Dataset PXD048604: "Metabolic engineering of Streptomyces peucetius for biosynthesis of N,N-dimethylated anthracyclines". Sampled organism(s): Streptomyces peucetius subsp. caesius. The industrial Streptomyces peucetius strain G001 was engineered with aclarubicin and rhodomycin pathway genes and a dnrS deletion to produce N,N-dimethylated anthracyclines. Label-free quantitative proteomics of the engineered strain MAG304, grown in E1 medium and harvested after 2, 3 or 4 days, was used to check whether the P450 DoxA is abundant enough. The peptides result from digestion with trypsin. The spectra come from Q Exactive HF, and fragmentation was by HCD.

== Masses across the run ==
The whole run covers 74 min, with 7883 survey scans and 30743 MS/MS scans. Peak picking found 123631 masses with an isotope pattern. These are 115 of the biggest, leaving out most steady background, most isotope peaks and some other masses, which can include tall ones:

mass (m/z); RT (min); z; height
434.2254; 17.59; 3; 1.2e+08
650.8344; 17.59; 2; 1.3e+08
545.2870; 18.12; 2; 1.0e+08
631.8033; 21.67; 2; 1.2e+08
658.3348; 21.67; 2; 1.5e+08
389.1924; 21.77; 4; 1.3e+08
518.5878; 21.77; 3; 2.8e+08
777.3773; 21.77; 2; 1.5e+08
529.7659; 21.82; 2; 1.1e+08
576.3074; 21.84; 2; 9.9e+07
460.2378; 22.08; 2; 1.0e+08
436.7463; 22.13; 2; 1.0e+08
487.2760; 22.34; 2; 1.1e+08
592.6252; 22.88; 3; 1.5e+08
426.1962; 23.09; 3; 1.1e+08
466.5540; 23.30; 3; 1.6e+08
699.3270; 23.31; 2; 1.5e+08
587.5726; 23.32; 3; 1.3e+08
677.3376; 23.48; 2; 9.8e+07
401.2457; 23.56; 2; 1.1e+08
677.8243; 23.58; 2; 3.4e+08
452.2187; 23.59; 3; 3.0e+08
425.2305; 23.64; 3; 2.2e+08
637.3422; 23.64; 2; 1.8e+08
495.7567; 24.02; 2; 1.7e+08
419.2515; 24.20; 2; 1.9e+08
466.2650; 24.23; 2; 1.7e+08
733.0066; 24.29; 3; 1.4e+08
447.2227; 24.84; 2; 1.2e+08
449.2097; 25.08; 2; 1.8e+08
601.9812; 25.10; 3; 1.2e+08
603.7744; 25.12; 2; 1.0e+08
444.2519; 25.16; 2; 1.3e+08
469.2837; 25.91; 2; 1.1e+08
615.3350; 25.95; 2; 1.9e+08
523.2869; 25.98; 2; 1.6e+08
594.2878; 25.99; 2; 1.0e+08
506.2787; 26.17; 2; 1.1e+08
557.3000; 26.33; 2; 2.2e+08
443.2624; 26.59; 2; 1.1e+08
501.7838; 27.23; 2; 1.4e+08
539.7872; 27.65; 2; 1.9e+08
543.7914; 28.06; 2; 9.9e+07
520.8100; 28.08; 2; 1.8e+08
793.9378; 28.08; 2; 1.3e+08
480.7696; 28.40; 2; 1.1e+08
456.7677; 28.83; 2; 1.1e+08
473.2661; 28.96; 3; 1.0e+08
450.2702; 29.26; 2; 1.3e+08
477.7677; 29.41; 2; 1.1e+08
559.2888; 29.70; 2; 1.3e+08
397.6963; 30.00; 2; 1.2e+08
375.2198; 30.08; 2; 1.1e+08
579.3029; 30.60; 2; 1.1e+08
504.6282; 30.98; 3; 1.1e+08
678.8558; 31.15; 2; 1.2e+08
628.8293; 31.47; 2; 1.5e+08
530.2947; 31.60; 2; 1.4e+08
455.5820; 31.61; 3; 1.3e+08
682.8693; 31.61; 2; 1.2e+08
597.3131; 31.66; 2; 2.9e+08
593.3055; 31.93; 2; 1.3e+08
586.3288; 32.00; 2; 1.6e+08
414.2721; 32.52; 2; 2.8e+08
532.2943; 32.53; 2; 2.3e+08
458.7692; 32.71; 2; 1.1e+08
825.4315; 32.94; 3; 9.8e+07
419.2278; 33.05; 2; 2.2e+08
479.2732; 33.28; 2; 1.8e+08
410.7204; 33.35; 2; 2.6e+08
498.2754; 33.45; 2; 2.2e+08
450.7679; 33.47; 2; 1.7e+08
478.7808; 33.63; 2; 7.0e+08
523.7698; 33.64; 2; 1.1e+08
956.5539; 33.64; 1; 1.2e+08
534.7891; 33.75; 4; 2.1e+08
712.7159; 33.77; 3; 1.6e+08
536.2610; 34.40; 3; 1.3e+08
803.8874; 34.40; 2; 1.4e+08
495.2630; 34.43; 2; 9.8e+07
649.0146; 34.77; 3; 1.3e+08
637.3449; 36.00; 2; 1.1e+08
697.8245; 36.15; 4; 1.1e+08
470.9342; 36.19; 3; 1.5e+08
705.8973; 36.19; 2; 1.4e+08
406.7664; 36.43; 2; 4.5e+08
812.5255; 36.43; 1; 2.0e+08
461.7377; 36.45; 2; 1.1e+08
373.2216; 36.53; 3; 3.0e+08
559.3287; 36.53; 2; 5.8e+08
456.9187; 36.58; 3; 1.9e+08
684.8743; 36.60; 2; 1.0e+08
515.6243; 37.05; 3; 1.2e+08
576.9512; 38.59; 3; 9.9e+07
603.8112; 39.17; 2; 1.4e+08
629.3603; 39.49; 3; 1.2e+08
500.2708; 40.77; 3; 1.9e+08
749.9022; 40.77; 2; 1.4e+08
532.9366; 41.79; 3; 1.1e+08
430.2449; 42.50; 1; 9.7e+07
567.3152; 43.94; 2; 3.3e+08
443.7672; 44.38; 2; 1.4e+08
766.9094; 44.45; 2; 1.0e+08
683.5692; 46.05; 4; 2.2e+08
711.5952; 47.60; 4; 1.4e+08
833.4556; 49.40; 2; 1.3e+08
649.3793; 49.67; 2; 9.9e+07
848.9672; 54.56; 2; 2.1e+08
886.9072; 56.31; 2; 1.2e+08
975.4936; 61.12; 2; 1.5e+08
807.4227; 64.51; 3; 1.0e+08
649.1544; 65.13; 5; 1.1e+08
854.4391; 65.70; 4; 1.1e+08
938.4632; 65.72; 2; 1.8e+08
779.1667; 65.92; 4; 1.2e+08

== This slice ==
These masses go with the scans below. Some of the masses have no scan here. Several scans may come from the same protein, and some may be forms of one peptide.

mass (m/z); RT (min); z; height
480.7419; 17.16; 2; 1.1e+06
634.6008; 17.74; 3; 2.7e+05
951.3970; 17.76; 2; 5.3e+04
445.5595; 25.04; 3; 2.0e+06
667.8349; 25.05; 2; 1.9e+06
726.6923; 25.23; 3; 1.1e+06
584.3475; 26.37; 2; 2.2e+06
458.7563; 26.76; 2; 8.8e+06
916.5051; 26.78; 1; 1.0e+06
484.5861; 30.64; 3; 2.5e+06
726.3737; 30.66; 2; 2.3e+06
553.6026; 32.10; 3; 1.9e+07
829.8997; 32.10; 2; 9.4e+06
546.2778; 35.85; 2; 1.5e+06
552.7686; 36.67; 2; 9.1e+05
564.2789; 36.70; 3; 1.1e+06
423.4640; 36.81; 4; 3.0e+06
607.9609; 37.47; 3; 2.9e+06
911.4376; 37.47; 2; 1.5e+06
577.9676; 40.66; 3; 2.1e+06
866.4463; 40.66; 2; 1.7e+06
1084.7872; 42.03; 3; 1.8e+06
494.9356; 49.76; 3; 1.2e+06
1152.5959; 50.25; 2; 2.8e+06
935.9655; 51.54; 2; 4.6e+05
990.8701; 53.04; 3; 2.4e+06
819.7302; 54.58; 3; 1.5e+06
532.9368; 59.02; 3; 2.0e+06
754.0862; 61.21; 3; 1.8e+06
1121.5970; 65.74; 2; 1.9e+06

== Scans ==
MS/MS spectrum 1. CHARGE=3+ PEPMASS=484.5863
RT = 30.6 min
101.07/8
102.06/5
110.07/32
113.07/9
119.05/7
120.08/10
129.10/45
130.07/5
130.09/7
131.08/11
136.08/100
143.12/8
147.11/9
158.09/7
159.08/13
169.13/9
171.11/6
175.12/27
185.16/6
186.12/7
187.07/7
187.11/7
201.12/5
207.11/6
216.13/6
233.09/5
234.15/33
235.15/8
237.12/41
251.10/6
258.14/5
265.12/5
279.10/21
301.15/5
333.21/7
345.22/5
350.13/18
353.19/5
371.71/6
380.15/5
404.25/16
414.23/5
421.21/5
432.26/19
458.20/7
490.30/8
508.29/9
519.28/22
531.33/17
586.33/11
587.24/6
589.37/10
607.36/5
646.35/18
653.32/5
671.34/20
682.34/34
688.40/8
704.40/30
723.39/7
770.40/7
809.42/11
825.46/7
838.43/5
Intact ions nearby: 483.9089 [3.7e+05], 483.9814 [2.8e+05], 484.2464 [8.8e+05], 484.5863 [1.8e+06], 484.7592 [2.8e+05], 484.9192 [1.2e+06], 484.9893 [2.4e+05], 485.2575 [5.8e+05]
Candidates:
#1 LGKDAEGVYDAVSK (99%)
Peaks accounted for: 102.06 -> Imm-E; 129.10 -> y1-18; 130.09 -> y1-17; 136.08 -> Imm-Y; 143.12 -> a2; 147.11 -> y1; 171.11 -> b2; 216.13 -> y2-18; 234.15 -> y2; 258.14 -> int(AVS); 301.15 -> int(GKD); 333.21 -> y3; 350.13 -> int(YDA); 404.25 -> y4; 414.23 -> b4; 519.28 -> y5; 653.32 -> b13^2; 671.34 -> b7; 682.34 -> y6; 770.40 -> b8; 838.43 -> y8
Probable second peptide in the scan: TYDVTITR/2 at m/z 484.76, with 175.12 -> y1; 265.12 -> b2; 380.15 -> b3; 490.30 -> y4; 589.37 -> y5; 704.40 -> y6

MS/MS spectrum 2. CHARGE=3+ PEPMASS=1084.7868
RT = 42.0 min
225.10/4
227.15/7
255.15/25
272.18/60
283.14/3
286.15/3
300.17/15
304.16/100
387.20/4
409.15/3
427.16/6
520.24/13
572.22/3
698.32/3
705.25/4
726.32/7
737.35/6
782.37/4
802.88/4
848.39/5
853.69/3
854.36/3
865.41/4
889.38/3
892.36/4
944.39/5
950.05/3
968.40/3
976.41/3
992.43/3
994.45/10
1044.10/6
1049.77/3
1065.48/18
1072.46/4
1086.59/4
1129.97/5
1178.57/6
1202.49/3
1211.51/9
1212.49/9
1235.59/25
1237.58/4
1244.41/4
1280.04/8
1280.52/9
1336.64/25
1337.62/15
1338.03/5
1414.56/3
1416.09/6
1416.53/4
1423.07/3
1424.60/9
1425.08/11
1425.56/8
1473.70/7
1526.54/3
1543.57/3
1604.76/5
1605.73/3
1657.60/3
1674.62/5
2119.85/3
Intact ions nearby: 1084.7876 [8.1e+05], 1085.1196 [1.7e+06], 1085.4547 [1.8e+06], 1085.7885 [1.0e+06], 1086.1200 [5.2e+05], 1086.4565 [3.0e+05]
Candidates: unknown

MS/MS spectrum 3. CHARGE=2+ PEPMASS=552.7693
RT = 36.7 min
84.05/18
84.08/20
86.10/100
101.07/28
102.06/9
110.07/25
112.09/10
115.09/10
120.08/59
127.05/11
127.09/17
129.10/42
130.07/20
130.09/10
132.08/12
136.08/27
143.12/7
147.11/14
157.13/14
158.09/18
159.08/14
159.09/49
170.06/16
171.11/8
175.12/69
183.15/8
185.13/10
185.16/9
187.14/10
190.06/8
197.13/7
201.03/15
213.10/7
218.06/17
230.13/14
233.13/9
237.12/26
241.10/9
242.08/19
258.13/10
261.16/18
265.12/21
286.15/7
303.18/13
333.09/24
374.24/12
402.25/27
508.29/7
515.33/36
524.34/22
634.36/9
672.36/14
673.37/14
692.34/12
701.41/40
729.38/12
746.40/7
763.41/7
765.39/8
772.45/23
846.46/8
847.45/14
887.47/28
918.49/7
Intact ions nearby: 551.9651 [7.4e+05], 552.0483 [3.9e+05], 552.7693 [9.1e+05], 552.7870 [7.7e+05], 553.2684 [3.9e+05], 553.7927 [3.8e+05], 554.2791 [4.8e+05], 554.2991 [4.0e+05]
Candidates:
#1 GC(cam)DAWIVQR (99%)
Source protein: Methyltransferase (OGH68_20180, A0ABY6I9M4)
Peaks accounted for: 84.05 -> Imm-Q-17; 86.10 -> Imm-L/I; 101.07 -> Imm-Q; 112.09 -> Imm-R-17; 158.09 -> y1-17; 159.09 -> Imm-W; 175.12 -> y1; 190.06 -> a2; 218.06 -> b2; 286.15 -> y2-17; 303.18 -> y2; 333.09 -> b3; 402.25 -> y3; 515.33 -> y4; 701.41 -> y5; 772.45 -> y6; 887.47 -> y7

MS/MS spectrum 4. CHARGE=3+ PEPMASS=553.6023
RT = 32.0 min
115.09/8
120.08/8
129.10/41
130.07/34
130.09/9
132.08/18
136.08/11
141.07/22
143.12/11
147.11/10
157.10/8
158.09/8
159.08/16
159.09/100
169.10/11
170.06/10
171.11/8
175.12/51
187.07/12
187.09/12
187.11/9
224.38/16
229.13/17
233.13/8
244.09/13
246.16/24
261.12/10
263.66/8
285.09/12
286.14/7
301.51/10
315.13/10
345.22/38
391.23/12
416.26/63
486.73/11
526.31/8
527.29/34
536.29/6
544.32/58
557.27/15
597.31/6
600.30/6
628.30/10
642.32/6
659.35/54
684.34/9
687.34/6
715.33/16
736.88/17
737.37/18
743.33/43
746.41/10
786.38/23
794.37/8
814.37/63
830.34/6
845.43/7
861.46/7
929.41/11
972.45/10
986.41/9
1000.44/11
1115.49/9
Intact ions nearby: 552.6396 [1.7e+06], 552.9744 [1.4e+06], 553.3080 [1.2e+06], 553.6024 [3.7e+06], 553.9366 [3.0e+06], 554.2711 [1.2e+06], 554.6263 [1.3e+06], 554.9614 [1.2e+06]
Candidates:
#1 ADVDRGEAWDQAVAR (99%)
Peaks accounted for: 143.12 -> int(AV-28); 158.09 -> y1-17; 159.08 -> a2; 159.09 -> Imm-W; 171.11 -> int(AV); 175.12 -> y1; 187.07 -> b2; 229.13 -> y2-17; 244.09 -> int(DQ); 246.16 -> y2; 286.14 -> b3; 315.13 -> int(DQA); 345.22 -> y3; 416.26 -> y4; 527.29 -> y5-17; 544.32 -> y5; 557.27 -> b5; 642.32 -> y6-17; 659.35 -> y6; 687.34 -> y12^2; 736.88 -> y13^2; 743.33 -> b7; 786.38 -> a8; 794.37 -> y14^2; 814.37 -> b8; 845.43 -> y7; 1000.44 -> b9

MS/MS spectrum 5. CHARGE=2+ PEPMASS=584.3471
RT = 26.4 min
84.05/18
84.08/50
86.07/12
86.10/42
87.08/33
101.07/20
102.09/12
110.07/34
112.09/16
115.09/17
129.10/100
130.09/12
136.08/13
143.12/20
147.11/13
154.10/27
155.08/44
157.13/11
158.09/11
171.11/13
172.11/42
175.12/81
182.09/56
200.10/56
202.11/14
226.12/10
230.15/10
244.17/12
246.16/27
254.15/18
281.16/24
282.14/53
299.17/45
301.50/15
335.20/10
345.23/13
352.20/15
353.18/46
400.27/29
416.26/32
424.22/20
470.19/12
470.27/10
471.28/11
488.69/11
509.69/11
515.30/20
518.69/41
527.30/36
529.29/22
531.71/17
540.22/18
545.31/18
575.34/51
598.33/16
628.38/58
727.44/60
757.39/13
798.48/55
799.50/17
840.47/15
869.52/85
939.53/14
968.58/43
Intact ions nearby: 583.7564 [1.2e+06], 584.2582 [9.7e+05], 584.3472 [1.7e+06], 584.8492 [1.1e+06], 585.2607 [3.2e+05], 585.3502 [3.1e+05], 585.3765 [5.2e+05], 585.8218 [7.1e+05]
Candidates:
#1 QAVAAVIDRPK (99%)
Peaks accounted for: 84.05 -> Imm-Q-17; 84.08 -> Imm-K-17; 86.10 -> Imm-L/I; 101.07 -> a1; 112.09 -> Imm-R-17; 129.10 -> y1-18; 130.09 -> y1-17; 143.12 -> int(AV-28); 147.11 -> y1; 171.11 -> int(AV); 172.11 -> a2; 182.09 -> b2-18; 200.10 -> b2; 244.17 -> y2; 281.16 -> b3-18; 282.14 -> b3-17; 299.17 -> b3; 353.18 -> b4-17; 400.27 -> y3; 424.22 -> b5-17; 515.30 -> y4; 575.34 -> p-18^2; 628.38 -> y5; 727.44 -> y6; 798.48 -> y7; 869.52 -> y8; 968.58 -> y9

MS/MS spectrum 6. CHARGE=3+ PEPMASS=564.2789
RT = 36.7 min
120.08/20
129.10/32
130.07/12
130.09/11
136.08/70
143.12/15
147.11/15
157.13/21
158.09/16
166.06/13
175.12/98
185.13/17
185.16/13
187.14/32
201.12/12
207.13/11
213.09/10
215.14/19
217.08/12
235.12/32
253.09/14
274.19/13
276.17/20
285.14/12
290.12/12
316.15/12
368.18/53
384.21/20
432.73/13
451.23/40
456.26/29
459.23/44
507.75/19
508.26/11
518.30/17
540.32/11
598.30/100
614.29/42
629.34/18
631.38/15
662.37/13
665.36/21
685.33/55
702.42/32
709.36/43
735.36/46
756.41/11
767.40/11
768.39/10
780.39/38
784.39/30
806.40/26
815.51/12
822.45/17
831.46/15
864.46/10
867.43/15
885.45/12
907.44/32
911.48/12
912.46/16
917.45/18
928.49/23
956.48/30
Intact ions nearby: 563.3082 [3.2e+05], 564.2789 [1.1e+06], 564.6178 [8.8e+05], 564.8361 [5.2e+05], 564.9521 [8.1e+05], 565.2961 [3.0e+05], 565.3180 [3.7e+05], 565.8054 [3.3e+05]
Candidates:
#1 VDRQDAVTAHFFER (90%)
Peaks accounted for: 120.08 -> Imm-F; 158.09 -> y1-17; 175.12 -> y1; 368.18 -> y5^2; 451.23 -> y3; 598.30 -> y4; 614.29 -> b5; 685.33 -> b6; 735.36 -> y5; 784.39 -> b7; 806.40 -> y6; 867.43 -> b8-18; 885.45 -> b8; 907.44 -> y7; 928.49 -> a9; 956.48 -> b9

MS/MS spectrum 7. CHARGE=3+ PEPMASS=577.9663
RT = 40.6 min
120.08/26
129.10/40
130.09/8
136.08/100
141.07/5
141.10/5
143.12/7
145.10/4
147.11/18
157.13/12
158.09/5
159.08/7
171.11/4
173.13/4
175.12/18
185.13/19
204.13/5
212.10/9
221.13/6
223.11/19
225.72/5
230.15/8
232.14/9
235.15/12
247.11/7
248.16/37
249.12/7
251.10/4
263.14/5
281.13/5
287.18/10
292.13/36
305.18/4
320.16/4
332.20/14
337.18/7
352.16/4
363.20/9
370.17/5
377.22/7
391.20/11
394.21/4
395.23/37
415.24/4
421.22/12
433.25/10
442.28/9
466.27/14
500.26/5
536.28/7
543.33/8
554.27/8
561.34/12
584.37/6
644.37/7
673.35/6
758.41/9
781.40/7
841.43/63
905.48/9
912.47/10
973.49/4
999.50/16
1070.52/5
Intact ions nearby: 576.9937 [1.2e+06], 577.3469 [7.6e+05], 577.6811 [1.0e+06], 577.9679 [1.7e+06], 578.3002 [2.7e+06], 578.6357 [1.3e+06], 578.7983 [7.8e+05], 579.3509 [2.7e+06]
Candidates:
#1 GAYVIGTASAPAHDFVR (99%)
Peaks accounted for: 120.08 -> Imm-F; 136.08 -> Imm-Y; 141.07 -> int(GT-18); 143.12 -> int(IG-28); 158.09 -> y1-17; 159.08 -> int(GT); 171.11 -> int(IG); 175.12 -> y1; 235.15 -> int(YV-28); 263.14 -> int(YV); 292.13 -> b3; 337.18 -> y5^2; 363.20 -> a4; 391.20 -> b4; 421.22 -> y7^2; 433.25 -> int(YVIG); 500.26 -> y9^2; 536.28 -> y4; 673.35 -> y5; 841.43 -> y7; 912.47 -> y8; 999.50 -> y9

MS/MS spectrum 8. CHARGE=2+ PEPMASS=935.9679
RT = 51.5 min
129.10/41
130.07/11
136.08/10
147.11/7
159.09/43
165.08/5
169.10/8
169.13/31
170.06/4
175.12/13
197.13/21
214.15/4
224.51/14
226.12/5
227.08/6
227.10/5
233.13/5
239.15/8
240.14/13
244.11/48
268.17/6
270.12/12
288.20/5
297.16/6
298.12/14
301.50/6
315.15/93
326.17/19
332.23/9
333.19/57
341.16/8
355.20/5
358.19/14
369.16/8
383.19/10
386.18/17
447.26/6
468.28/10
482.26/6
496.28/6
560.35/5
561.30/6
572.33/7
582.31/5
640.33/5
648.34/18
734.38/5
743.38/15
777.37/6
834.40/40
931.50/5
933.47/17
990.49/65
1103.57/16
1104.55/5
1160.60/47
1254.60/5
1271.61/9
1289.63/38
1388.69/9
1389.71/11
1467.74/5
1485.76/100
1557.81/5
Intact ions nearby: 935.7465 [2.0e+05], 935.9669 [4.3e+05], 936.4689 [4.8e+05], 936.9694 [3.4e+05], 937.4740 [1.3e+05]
Candidates:
#1 WGAAPVEGLGVGESLDTGR (99%)
Peaks accounted for: 159.09 -> Imm-W; 169.10 -> int(AP); 169.13 -> int(PV-28); 175.12 -> y1; 197.13 -> int(PV); 240.14 -> int(AAP); 244.11 -> b2; 268.17 -> int(APV); 297.16 -> int(GAAP); 315.15 -> b3; 326.17 -> int(PVE); 333.19 -> y3; 358.19 -> a4; 383.19 -> int(PVEG); 386.18 -> b4; 496.28 -> int(PVEGL); 561.30 -> y5; 582.31 -> b6; 648.34 -> y6; 734.38 -> y15-18^2; 743.38 -> y15^2; 777.37 -> y7; 834.40 -> y8; 933.47 -> y9; 990.49 -> y10; 1103.57 -> y11; 1160.60 -> y12; 1271.61 -> y13-18; 1289.63 -> y13; 1388.69 -> y14; 1467.74 -> y15-18; 1485.76 -> y15

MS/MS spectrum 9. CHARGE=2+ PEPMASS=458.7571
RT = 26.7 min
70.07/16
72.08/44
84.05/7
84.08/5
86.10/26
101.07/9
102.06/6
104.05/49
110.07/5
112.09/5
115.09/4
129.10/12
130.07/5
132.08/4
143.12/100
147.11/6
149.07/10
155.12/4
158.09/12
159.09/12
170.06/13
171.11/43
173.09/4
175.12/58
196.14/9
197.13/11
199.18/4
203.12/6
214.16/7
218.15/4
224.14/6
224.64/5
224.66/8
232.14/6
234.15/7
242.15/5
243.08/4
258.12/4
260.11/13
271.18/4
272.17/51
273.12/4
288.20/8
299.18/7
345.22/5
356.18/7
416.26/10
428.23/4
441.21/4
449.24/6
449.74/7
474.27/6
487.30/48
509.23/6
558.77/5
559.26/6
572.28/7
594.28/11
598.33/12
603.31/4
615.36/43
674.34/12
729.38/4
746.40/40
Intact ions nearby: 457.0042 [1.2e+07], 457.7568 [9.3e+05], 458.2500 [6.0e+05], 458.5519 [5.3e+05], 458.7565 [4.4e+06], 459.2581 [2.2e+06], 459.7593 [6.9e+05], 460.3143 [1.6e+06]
Candidates:
#1 AVMQAQLR (99%)
Source protein: Helix-turn-helix domain-containing protein (OGH68_20340, A0ABY6IC78)
Peaks accounted for: 72.08 -> Imm-V; 84.05 -> Imm-Q-17; 86.10 -> Imm-L/I; 101.07 -> Imm-Q; 104.05 -> Imm-M; 112.09 -> Imm-R-17; 143.12 -> a2; 158.09 -> y1-17; 171.11 -> b2; 175.12 -> y1; 214.16 -> int(QL-28); 242.15 -> int(QL); 260.11 -> int(MQ); 271.18 -> y2-17; 288.20 -> y2; 416.26 -> y3; 487.30 -> y4; 598.33 -> y5-17; 615.36 -> y5; 729.38 -> y6-17; 746.40 -> y6

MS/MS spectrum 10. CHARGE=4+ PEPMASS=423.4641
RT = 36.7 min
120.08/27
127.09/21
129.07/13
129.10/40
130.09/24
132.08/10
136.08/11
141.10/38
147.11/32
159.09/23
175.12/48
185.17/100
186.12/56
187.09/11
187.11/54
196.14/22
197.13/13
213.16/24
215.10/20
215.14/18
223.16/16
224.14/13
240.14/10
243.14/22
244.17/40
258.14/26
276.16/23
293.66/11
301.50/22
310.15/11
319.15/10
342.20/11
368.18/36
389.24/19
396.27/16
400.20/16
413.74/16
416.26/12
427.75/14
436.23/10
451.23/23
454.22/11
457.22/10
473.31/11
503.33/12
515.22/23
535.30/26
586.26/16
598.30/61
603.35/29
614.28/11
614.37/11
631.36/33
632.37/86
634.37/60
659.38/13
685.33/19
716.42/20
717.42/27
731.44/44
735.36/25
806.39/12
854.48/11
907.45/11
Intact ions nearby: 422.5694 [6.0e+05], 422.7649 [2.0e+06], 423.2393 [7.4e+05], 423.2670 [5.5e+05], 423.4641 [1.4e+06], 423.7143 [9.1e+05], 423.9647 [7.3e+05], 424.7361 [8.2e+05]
The same neutral mass as scan 6, in a different charge state and at about the same time. Recurring here: that scan's b6, y1, y3, y4, y5, y5^2, y6 and y7.
Candidates:
#1 VDRQDAVTAHFFER (99%)
Peaks accounted for: 120.08 -> Imm-F; 175.12 -> y1; 187.11 -> a2; 215.10 -> b2; 310.15 -> int(TAH); 368.18 -> y5^2; 400.20 -> int(DRQ); 451.23 -> y3; 454.22 -> y7^2; 457.22 -> int(TAHF); 515.22 -> int(DRQD); 598.30 -> y4; 685.33 -> b6; 735.36 -> y5; 806.39 -> y6; 907.45 -> y7

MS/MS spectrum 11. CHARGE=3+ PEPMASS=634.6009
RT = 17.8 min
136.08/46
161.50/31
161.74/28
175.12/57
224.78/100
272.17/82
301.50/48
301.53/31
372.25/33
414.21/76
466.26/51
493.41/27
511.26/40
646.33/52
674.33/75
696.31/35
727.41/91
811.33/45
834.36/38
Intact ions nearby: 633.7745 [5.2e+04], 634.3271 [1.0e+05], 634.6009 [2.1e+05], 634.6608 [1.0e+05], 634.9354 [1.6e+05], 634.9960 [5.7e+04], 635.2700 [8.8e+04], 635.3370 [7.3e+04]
Candidates:
#1 RAGEPYC(cam)QEDDDGHPR (99%)
Peaks accounted for: 136.08 -> Imm-Y; 175.12 -> y1; 272.17 -> y2; 414.21 -> b4; 466.26 -> y4; 511.26 -> b5; 646.33 -> a6; 674.33 -> b6; 696.31 -> y6; 811.33 -> y7; 834.36 -> b7

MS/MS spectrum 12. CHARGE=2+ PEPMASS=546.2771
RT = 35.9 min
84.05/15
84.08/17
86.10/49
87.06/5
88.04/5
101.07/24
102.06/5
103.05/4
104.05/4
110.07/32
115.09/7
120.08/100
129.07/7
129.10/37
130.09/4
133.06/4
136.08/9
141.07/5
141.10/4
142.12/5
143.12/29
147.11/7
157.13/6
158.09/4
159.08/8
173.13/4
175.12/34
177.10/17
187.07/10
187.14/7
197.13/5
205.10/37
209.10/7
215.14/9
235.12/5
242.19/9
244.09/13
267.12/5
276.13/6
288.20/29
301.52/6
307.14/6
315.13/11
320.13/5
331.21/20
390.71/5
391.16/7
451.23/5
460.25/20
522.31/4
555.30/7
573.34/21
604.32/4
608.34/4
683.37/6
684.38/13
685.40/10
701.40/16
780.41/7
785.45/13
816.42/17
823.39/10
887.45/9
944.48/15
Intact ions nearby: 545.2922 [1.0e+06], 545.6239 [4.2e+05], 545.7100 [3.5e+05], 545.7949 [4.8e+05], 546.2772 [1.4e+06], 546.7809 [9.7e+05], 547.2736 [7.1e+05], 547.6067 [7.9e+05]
Candidates:
#1 FGADQLEGVR (99%)
Peaks accounted for: 84.05 -> Imm-E-18; 86.10 -> Imm-L/I; 88.04 -> Imm-D; 101.07 -> Imm-Q; 102.06 -> Imm-E; 120.08 -> Imm-F; 129.07 -> int(GA); 158.09 -> y1-17; 159.08 -> int(AD-28); 175.12 -> y1; 177.10 -> a2; 187.07 -> int(AD); 205.10 -> b2; 244.09 -> int(DQ); 276.13 -> b3; 315.13 -> int(ADQ); 331.21 -> y3; 391.16 -> b4; 460.25 -> y4; 573.34 -> y5; 701.40 -> y6; 816.42 -> y7; 887.45 -> y8; 944.48 -> y9

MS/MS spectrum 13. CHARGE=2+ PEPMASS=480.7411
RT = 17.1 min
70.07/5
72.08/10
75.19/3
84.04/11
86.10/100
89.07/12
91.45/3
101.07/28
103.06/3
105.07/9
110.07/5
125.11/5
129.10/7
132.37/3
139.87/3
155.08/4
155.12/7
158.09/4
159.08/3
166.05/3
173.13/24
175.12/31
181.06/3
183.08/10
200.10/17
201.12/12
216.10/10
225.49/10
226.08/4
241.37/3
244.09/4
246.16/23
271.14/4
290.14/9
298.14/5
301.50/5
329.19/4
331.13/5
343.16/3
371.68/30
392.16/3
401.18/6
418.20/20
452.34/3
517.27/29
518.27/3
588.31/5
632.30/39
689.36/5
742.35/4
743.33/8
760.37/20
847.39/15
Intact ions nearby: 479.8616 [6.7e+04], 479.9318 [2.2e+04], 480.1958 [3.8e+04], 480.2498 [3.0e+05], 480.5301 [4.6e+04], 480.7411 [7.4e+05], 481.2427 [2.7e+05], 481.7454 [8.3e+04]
Candidates:
#1 LSQDVQDR (99%)
Peaks accounted for: 72.08 -> Imm-V; 84.04 -> Imm-Q-17; 86.10 -> Imm-L/I; 101.07 -> Imm-Q; 158.09 -> y1-17; 173.13 -> a2; 175.12 -> y1; 201.12 -> b2; 216.10 -> int(SQ); 244.09 -> int(QD); 290.14 -> y2; 331.13 -> int(SQD); 343.16 -> int(QDV); 371.68 -> y6-18^2; 401.18 -> y3-17; 418.20 -> y3; 517.27 -> y4; 632.30 -> y5; 742.35 -> y6-18; 743.33 -> y6-17; 847.39 -> y7

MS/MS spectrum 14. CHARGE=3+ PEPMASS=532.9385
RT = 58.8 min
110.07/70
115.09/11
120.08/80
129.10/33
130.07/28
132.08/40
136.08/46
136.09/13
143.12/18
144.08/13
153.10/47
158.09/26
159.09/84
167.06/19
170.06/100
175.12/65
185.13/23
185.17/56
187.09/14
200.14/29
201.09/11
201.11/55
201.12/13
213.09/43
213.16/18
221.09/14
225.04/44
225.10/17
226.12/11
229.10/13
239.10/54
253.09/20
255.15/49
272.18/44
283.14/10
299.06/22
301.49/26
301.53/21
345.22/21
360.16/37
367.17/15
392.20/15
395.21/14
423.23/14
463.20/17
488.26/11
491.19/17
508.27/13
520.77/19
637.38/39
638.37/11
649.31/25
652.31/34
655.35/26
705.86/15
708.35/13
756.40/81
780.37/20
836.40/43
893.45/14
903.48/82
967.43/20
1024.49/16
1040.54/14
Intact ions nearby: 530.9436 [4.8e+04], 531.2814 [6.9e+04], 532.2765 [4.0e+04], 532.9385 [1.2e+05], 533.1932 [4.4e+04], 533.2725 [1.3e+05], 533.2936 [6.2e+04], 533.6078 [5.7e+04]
Candidates:
#1 WLAADHFTFLGYR (99%)
Peaks accounted for: 110.07 -> Imm-H; 120.08 -> Imm-F; 136.08 -> Imm-Y; 158.09 -> y1-17; 159.09 -> Imm-W; 175.12 -> y1; 272.18 -> a2; 395.21 -> y3; 520.77 -> y8^2; 649.31 -> y11^2; 655.35 -> y5; 705.86 -> y12^2; 756.40 -> y6; 903.48 -> y7; 1040.54 -> y8
Probable second peptide in the scan: VIPDFMLQGGDFTR/3 at m/z 532.60, with 213.16 -> b2; 423.23 -> y3; 652.31 -> y6; 780.37 -> y7; 893.45 -> y8; 1024.49 -> y9

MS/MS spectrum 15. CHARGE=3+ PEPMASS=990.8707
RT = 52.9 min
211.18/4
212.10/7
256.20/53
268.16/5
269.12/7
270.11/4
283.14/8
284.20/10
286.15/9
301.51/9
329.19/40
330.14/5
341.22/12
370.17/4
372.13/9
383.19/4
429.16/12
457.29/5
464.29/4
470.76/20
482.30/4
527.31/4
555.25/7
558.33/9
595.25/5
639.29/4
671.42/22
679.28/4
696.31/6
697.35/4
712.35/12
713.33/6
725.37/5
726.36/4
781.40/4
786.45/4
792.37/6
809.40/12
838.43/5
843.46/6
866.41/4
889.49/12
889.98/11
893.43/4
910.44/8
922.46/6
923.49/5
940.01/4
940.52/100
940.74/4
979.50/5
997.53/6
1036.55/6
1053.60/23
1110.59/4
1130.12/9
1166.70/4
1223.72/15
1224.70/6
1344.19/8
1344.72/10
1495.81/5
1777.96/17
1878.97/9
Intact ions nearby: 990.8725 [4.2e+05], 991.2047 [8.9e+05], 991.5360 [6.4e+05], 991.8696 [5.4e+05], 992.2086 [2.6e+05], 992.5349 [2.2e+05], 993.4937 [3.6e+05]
Candidates: unidentified

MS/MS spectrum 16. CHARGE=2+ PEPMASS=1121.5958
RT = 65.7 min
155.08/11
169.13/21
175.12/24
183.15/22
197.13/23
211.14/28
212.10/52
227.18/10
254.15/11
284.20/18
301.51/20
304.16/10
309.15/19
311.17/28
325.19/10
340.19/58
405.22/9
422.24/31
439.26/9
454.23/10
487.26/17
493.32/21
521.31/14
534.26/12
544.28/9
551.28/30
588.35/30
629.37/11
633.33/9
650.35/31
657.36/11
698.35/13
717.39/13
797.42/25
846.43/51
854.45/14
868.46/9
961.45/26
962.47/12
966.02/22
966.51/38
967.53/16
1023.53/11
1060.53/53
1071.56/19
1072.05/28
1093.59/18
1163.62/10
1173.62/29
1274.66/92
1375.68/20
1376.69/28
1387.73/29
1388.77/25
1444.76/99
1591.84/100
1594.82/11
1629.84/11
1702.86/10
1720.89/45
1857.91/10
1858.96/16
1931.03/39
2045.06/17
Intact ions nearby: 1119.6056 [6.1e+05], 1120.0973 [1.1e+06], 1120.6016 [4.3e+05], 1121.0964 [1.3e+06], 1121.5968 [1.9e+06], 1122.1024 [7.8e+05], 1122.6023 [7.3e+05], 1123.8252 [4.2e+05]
Candidates:
#1 VPNPLEFGITIVDEEGKVER with an M+1 precursor (99%)
Peaks accounted for: 169.13 -> a2; 175.12 -> y1; 183.15 -> int(PL-28); 197.13 -> b2; 211.14 -> int(PL); 212.10 -> int(PN); 304.16 -> y2; 309.15 -> int(PNP); 311.17 -> b3; 325.19 -> int(NPL); 340.19 -> int(PLE); 422.24 -> int(PNPL); 454.23 -> int(NPLE); 487.26 -> int(PLEF); 493.32 -> a5; 521.31 -> b5; 544.28 -> int(PLEFG); 551.28 -> int(PNPLE); 588.35 -> y5; 633.33 -> b6-17; 650.35 -> b6; 657.36 -> int(PLEFGI); 698.35 -> int(PNPLEF); 717.39 -> y6; 797.42 -> b7; 846.43 -> y7; 854.45 -> b8; 961.45 -> y8; 966.02 -> y17^2; 966.51 -> y17^2 iso1; 967.53 -> b9; 1060.53 -> y9; 1071.56 -> y19^2; 1072.05 -> y19^2 iso1; 1173.62 -> y10; 1274.66 -> y11; 1387.73 -> y12; 1444.76 -> y13; 1591.84 -> y14; 1702.86 -> y15-18; 1720.89 -> y15; 1931.03 -> y17; 2045.06 -> y18

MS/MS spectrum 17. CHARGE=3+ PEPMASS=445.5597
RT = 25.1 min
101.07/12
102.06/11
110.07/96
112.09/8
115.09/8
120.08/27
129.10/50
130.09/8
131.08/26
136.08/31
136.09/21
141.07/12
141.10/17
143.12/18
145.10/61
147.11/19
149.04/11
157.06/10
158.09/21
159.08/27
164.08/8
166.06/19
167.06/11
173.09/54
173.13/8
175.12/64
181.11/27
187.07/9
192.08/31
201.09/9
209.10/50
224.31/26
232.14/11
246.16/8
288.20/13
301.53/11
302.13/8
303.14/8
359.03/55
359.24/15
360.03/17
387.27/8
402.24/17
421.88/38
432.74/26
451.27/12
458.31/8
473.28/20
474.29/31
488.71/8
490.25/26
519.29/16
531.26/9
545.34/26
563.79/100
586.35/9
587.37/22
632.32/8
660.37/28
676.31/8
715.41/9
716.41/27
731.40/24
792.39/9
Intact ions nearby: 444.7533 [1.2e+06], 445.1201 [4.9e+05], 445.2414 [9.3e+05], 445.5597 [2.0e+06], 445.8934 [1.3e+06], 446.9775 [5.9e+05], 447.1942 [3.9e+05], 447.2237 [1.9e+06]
Candidates:
#1 AHFDRQEYLR (99%)
Source protein: Methyltransferase (OGH68_20180, A0ABY6I9M4)
Peaks accounted for: 101.07 -> Imm-Q; 102.06 -> Imm-E; 110.07 -> Imm-H; 112.09 -> Imm-R-17; 120.08 -> Imm-F; 136.08 -> Imm-Y; 158.09 -> y1-17; 175.12 -> y1; 181.11 -> a2; 209.10 -> b2; 288.20 -> y2; 421.88 -> y9^3; 432.74 -> y6^2; 451.27 -> y3; 490.25 -> y7^2; 563.79 -> y8^2; 632.32 -> y9^2

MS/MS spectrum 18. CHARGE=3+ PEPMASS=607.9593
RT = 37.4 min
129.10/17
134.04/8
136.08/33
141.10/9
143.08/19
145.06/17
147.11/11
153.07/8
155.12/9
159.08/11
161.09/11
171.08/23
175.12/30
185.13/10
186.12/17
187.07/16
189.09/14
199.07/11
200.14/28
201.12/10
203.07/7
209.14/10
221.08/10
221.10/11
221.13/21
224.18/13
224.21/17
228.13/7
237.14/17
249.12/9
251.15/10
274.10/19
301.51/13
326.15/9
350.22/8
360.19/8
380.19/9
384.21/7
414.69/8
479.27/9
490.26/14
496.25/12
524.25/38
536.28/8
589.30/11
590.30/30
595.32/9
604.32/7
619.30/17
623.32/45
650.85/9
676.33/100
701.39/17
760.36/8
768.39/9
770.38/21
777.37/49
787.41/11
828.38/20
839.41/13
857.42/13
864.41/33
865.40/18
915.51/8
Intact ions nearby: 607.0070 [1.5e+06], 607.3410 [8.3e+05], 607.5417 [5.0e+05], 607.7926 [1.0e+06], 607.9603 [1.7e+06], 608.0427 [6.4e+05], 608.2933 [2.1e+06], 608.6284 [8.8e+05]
Candidates:
#1 SGEIHVFSTSTGERLSD (99%)
Peaks accounted for: 134.04 -> y1; 145.06 -> b2; 203.07 -> y2-18; 221.08 -> y2; 274.10 -> b3; 350.22 -> int(IHV); 380.19 -> y7-18^2; 490.26 -> y4; 496.25 -> a5; 524.25 -> b5; 595.32 -> a6; 619.30 -> y5; 623.32 -> b6; 676.33 -> y6; 770.38 -> b7; 777.37 -> y7; 839.41 -> y15^2; 857.42 -> b8; 864.41 -> y8

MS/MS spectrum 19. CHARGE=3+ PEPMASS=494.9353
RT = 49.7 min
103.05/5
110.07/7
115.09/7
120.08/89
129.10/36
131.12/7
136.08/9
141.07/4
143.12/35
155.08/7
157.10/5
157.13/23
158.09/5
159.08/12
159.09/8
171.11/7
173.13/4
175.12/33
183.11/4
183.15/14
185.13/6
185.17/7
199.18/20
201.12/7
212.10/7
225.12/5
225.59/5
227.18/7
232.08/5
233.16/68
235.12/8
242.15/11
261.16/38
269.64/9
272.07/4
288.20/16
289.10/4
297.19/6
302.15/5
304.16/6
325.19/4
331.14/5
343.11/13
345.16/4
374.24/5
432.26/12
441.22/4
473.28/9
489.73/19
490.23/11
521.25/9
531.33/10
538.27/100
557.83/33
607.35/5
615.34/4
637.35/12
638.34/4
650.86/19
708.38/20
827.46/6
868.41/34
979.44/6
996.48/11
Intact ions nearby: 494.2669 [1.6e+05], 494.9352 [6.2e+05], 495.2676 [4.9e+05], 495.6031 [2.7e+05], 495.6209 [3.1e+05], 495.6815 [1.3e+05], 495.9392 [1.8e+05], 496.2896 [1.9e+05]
Candidates:
#1 LFLLQC(cam)AVPHER (99%)
Source protein: Methyltransferase (OGH68_20180, A0ABY6I9M4)
Peaks accounted for: 110.07 -> Imm-H; 120.08 -> Imm-F; 143.12 -> int(AV-28); 158.09 -> y1-17; 171.11 -> int(AV); 175.12 -> y1; 199.18 -> int(LL-28); 227.18 -> int(LL); 232.08 -> int(C(cam)A); 233.16 -> a2; 235.12 -> int(PH); 242.15 -> int(LQ); 261.16 -> b2; 269.64 -> y4^2; 289.10 -> int(QC(cam)); 304.16 -> y2; 331.14 -> int(C(cam)AV); 374.24 -> b3; 441.22 -> y3; 489.73 -> y8-18^2; 490.23 -> y8-17^2; 521.25 -> y4-17; 538.27 -> y4; 637.35 -> y5; 708.38 -> y6; 868.41 -> y7; 979.44 -> y8-17; 996.48 -> y8

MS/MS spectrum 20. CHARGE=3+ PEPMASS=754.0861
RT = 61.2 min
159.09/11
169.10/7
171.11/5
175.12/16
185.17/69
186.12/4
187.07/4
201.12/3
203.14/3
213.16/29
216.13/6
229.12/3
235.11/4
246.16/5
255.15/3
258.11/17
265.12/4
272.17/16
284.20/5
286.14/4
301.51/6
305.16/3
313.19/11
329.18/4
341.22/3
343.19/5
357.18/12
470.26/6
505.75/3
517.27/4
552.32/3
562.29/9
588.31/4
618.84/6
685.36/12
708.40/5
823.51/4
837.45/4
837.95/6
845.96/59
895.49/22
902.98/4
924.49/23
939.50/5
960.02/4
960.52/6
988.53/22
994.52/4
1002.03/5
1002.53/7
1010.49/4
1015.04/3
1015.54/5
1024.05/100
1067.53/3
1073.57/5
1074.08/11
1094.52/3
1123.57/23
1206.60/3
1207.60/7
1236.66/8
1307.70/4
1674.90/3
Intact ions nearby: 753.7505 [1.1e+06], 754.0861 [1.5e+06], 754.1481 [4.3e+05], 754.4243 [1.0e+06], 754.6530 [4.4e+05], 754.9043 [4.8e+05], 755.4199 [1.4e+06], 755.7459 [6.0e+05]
Candidates:
#1 IVAGEVPATVVRETETTLAFR with an M+1 precursor (99%)
Peaks accounted for: 169.10 -> int(PA); 171.11 -> int(VA); 175.12 -> y1; 185.17 -> a2; 187.07 -> int(GE); 201.12 -> int(TV); 213.16 -> b2; 229.12 -> int(EV); 258.11 -> int(AGE); 284.20 -> b3; 286.14 -> int(GEV); 305.16 -> y2-17; 341.22 -> b4; 357.18 -> int(VAGE); 470.26 -> b5; 708.40 -> y6; 837.45 -> y7; 845.96 -> y15^2; 895.49 -> y16^2; 960.02 -> y17^2; 960.52 -> b19-18^2; 988.53 -> y18^2; 1015.04 -> y19-18^2; 1015.54 -> y19-17^2; 1024.05 -> y19^2; 1067.53 -> y9; 1073.57 -> y20^2; 1206.60 -> y10-17; 1207.60 -> y10-17 iso1

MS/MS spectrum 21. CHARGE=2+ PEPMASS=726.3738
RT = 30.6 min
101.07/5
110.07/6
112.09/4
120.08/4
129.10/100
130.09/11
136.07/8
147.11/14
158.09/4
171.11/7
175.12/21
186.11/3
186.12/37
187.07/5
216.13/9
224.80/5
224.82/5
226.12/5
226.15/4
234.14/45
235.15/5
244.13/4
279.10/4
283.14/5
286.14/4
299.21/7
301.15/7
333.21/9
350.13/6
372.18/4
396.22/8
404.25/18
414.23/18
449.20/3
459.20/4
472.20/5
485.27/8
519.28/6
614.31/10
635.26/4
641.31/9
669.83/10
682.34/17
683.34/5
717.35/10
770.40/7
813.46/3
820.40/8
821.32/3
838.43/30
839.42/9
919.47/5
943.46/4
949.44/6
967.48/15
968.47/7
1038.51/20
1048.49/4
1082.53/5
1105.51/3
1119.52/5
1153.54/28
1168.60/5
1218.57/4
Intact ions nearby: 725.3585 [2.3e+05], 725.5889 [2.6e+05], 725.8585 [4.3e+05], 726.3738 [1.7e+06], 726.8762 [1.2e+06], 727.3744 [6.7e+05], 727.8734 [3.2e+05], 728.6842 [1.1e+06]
The same neutral mass as scan 1, in a different charge state and at about the same time. Recurring here: scan 1's b8, y1, y2, y3, y4, y5, y6 and y8.
Candidates:
#1 LGKDAEGVYDAVSK (99%)
Peaks accounted for: 129.10 -> y1-18; 130.09 -> y1-17; 136.07 -> Imm-Y; 147.11 -> y1; 171.11 -> b2; 186.12 -> int(GK); 187.07 -> int(DA); 216.13 -> y2-18; 234.14 -> y2; 235.15 -> y2 iso1; 244.13 -> int(KD); 279.10 -> int(YD); 299.21 -> b3; 301.15 -> int(GKD); 333.21 -> y3; 350.13 -> int(YDA); 396.22 -> b4-18; 404.25 -> y4; 414.23 -> b4; 449.20 -> int(EGVY); 485.27 -> b5; 519.28 -> y5; 614.31 -> b6; 641.31 -> y12^2; 669.83 -> y13^2; 682.34 -> y6; 770.40 -> b8; 838.43 -> y8; 967.48 -> y9; 1038.51 -> y10; 1048.49 -> b10; 1119.52 -> b11; 1153.54 -> y11

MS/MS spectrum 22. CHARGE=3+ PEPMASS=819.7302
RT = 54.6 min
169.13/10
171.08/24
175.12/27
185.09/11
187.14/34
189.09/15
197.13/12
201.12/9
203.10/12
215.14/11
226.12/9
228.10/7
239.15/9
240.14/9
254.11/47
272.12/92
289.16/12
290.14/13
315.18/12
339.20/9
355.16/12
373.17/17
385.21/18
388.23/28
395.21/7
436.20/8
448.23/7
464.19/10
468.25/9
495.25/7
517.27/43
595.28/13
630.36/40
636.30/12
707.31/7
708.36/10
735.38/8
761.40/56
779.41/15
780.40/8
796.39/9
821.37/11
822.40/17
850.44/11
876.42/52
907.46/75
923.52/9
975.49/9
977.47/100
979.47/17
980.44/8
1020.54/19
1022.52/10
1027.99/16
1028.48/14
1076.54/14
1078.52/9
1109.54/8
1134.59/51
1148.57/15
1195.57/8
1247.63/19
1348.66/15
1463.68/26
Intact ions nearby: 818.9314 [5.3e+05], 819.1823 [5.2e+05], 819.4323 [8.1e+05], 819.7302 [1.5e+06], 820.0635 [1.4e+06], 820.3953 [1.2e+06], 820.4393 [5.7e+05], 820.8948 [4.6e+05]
Candidates:
#1 STTIGGYWKDTGNVTDMLEVNR (99%)
Peaks accounted for: 171.08 -> b2-18; 175.12 -> y1; 187.14 -> int(TI-28); 189.09 -> b2; 197.13 -> int(TI-18); 201.12 -> int(VT); 215.14 -> int(TI); 272.12 -> b3-18; 289.16 -> y2; 290.14 -> b3; 315.18 -> int(WK); 385.21 -> b4-18; 388.23 -> y3; 464.19 -> int(GGYW); 517.27 -> y4; 630.36 -> y5; 761.40 -> y6; 796.39 -> y14^2; 876.42 -> y7; 977.47 -> y8; 1027.99 -> y18^2; 1076.54 -> y9; 1109.54 -> b10; 1348.66 -> y12; 1463.68 -> y13
Probable second peptide in the scan: TTSTINLGAALAEYGR/2 at m/z 819.43, with 203.10 -> b2; 395.21 -> y3; 595.28 -> y5; 779.41 -> y7; 850.44 -> y8; 907.46 -> y9; 1020.54 -> y10; 1134.59 -> y11

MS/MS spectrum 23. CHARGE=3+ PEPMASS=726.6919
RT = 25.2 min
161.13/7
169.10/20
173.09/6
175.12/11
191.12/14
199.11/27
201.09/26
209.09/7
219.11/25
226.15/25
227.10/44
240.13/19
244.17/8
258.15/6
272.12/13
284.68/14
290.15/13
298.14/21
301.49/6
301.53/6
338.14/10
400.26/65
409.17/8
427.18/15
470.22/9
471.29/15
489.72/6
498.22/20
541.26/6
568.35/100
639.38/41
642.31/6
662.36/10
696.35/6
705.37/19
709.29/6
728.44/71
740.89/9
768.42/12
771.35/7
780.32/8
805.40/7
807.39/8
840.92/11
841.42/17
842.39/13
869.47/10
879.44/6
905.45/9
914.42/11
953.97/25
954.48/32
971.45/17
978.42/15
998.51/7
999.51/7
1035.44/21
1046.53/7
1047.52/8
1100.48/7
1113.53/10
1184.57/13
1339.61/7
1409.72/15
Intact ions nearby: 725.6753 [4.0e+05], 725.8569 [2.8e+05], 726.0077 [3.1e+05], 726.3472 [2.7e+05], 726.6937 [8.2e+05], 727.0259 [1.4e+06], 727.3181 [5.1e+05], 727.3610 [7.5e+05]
Candidates: unassigned

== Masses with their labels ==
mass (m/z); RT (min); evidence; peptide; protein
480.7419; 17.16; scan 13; LSQDVQDR; -
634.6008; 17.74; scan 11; RAGEPYC(cam)QEDDDGHPR; -
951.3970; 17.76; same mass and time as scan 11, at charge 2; RAGEPYC(cam)QEDDDGHPR; -
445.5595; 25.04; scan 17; AHFDRQEYLR; Methyltransferase (A0ABY6I9M4)
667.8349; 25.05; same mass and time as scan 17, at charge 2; AHFDRQEYLR; Methyltransferase (A0ABY6I9M4)
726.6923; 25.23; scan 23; unknown; -
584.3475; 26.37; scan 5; QAVAAVIDRPK; -
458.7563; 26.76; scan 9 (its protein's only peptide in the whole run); AVMQAQLR; Helix-turn-helix domain-containing protein (A0ABY6IC78) (rests on one peptide)
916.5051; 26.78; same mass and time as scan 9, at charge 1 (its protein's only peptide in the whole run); AVMQAQLR; Helix-turn-helix domain-containing protein (A0ABY6IC78) (rests on one peptide)
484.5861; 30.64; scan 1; LGKDAEGVYDAVSK; -
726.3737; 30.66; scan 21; LGKDAEGVYDAVSK; -
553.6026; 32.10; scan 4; ADVDRGEAWDQAVAR; -
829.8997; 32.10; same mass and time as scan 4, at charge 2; ADVDRGEAWDQAVAR; -
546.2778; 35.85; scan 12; FGADQLEGVR; -
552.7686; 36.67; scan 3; GC(cam)DAWIVQR; Methyltransferase (A0ABY6I9M4)
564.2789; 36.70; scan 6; VDRQDAVTAHFFER; -
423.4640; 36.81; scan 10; VDRQDAVTAHFFER; -
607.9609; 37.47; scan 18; SGEIHVFSTSTGERLSD; -
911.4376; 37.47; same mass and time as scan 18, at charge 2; SGEIHVFSTSTGERLSD; -
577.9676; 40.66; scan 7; GAYVIGTASAPAHDFVR; -
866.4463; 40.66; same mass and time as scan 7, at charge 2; GAYVIGTASAPAHDFVR; -
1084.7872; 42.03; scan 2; unknown; -
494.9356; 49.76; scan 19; LFLLQC(cam)AVPHER; Methyltransferase (A0ABY6I9M4)
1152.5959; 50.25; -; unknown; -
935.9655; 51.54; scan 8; WGAAPVEGLGVGESLDTGR; -
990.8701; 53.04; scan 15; unknown; -
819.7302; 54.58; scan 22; STTIGGYWKDTGNVTDMLEVNR; -
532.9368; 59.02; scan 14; WLAADHFTFLGYR; -
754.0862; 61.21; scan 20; IVAGEVPATVVRETETTLAFR with an M+1 precursor; -
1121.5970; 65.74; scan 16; VPNPLEFGITIVDEEGKVER with an M+1 precursor; -

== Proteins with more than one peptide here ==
- Scans 3, 17 and 19: 3 peptides of Methyltransferase (OGH68_20180, A0ABY6I9M4). These scans cover residues 65-76, 296-304 and 385-394 of its 499 residues.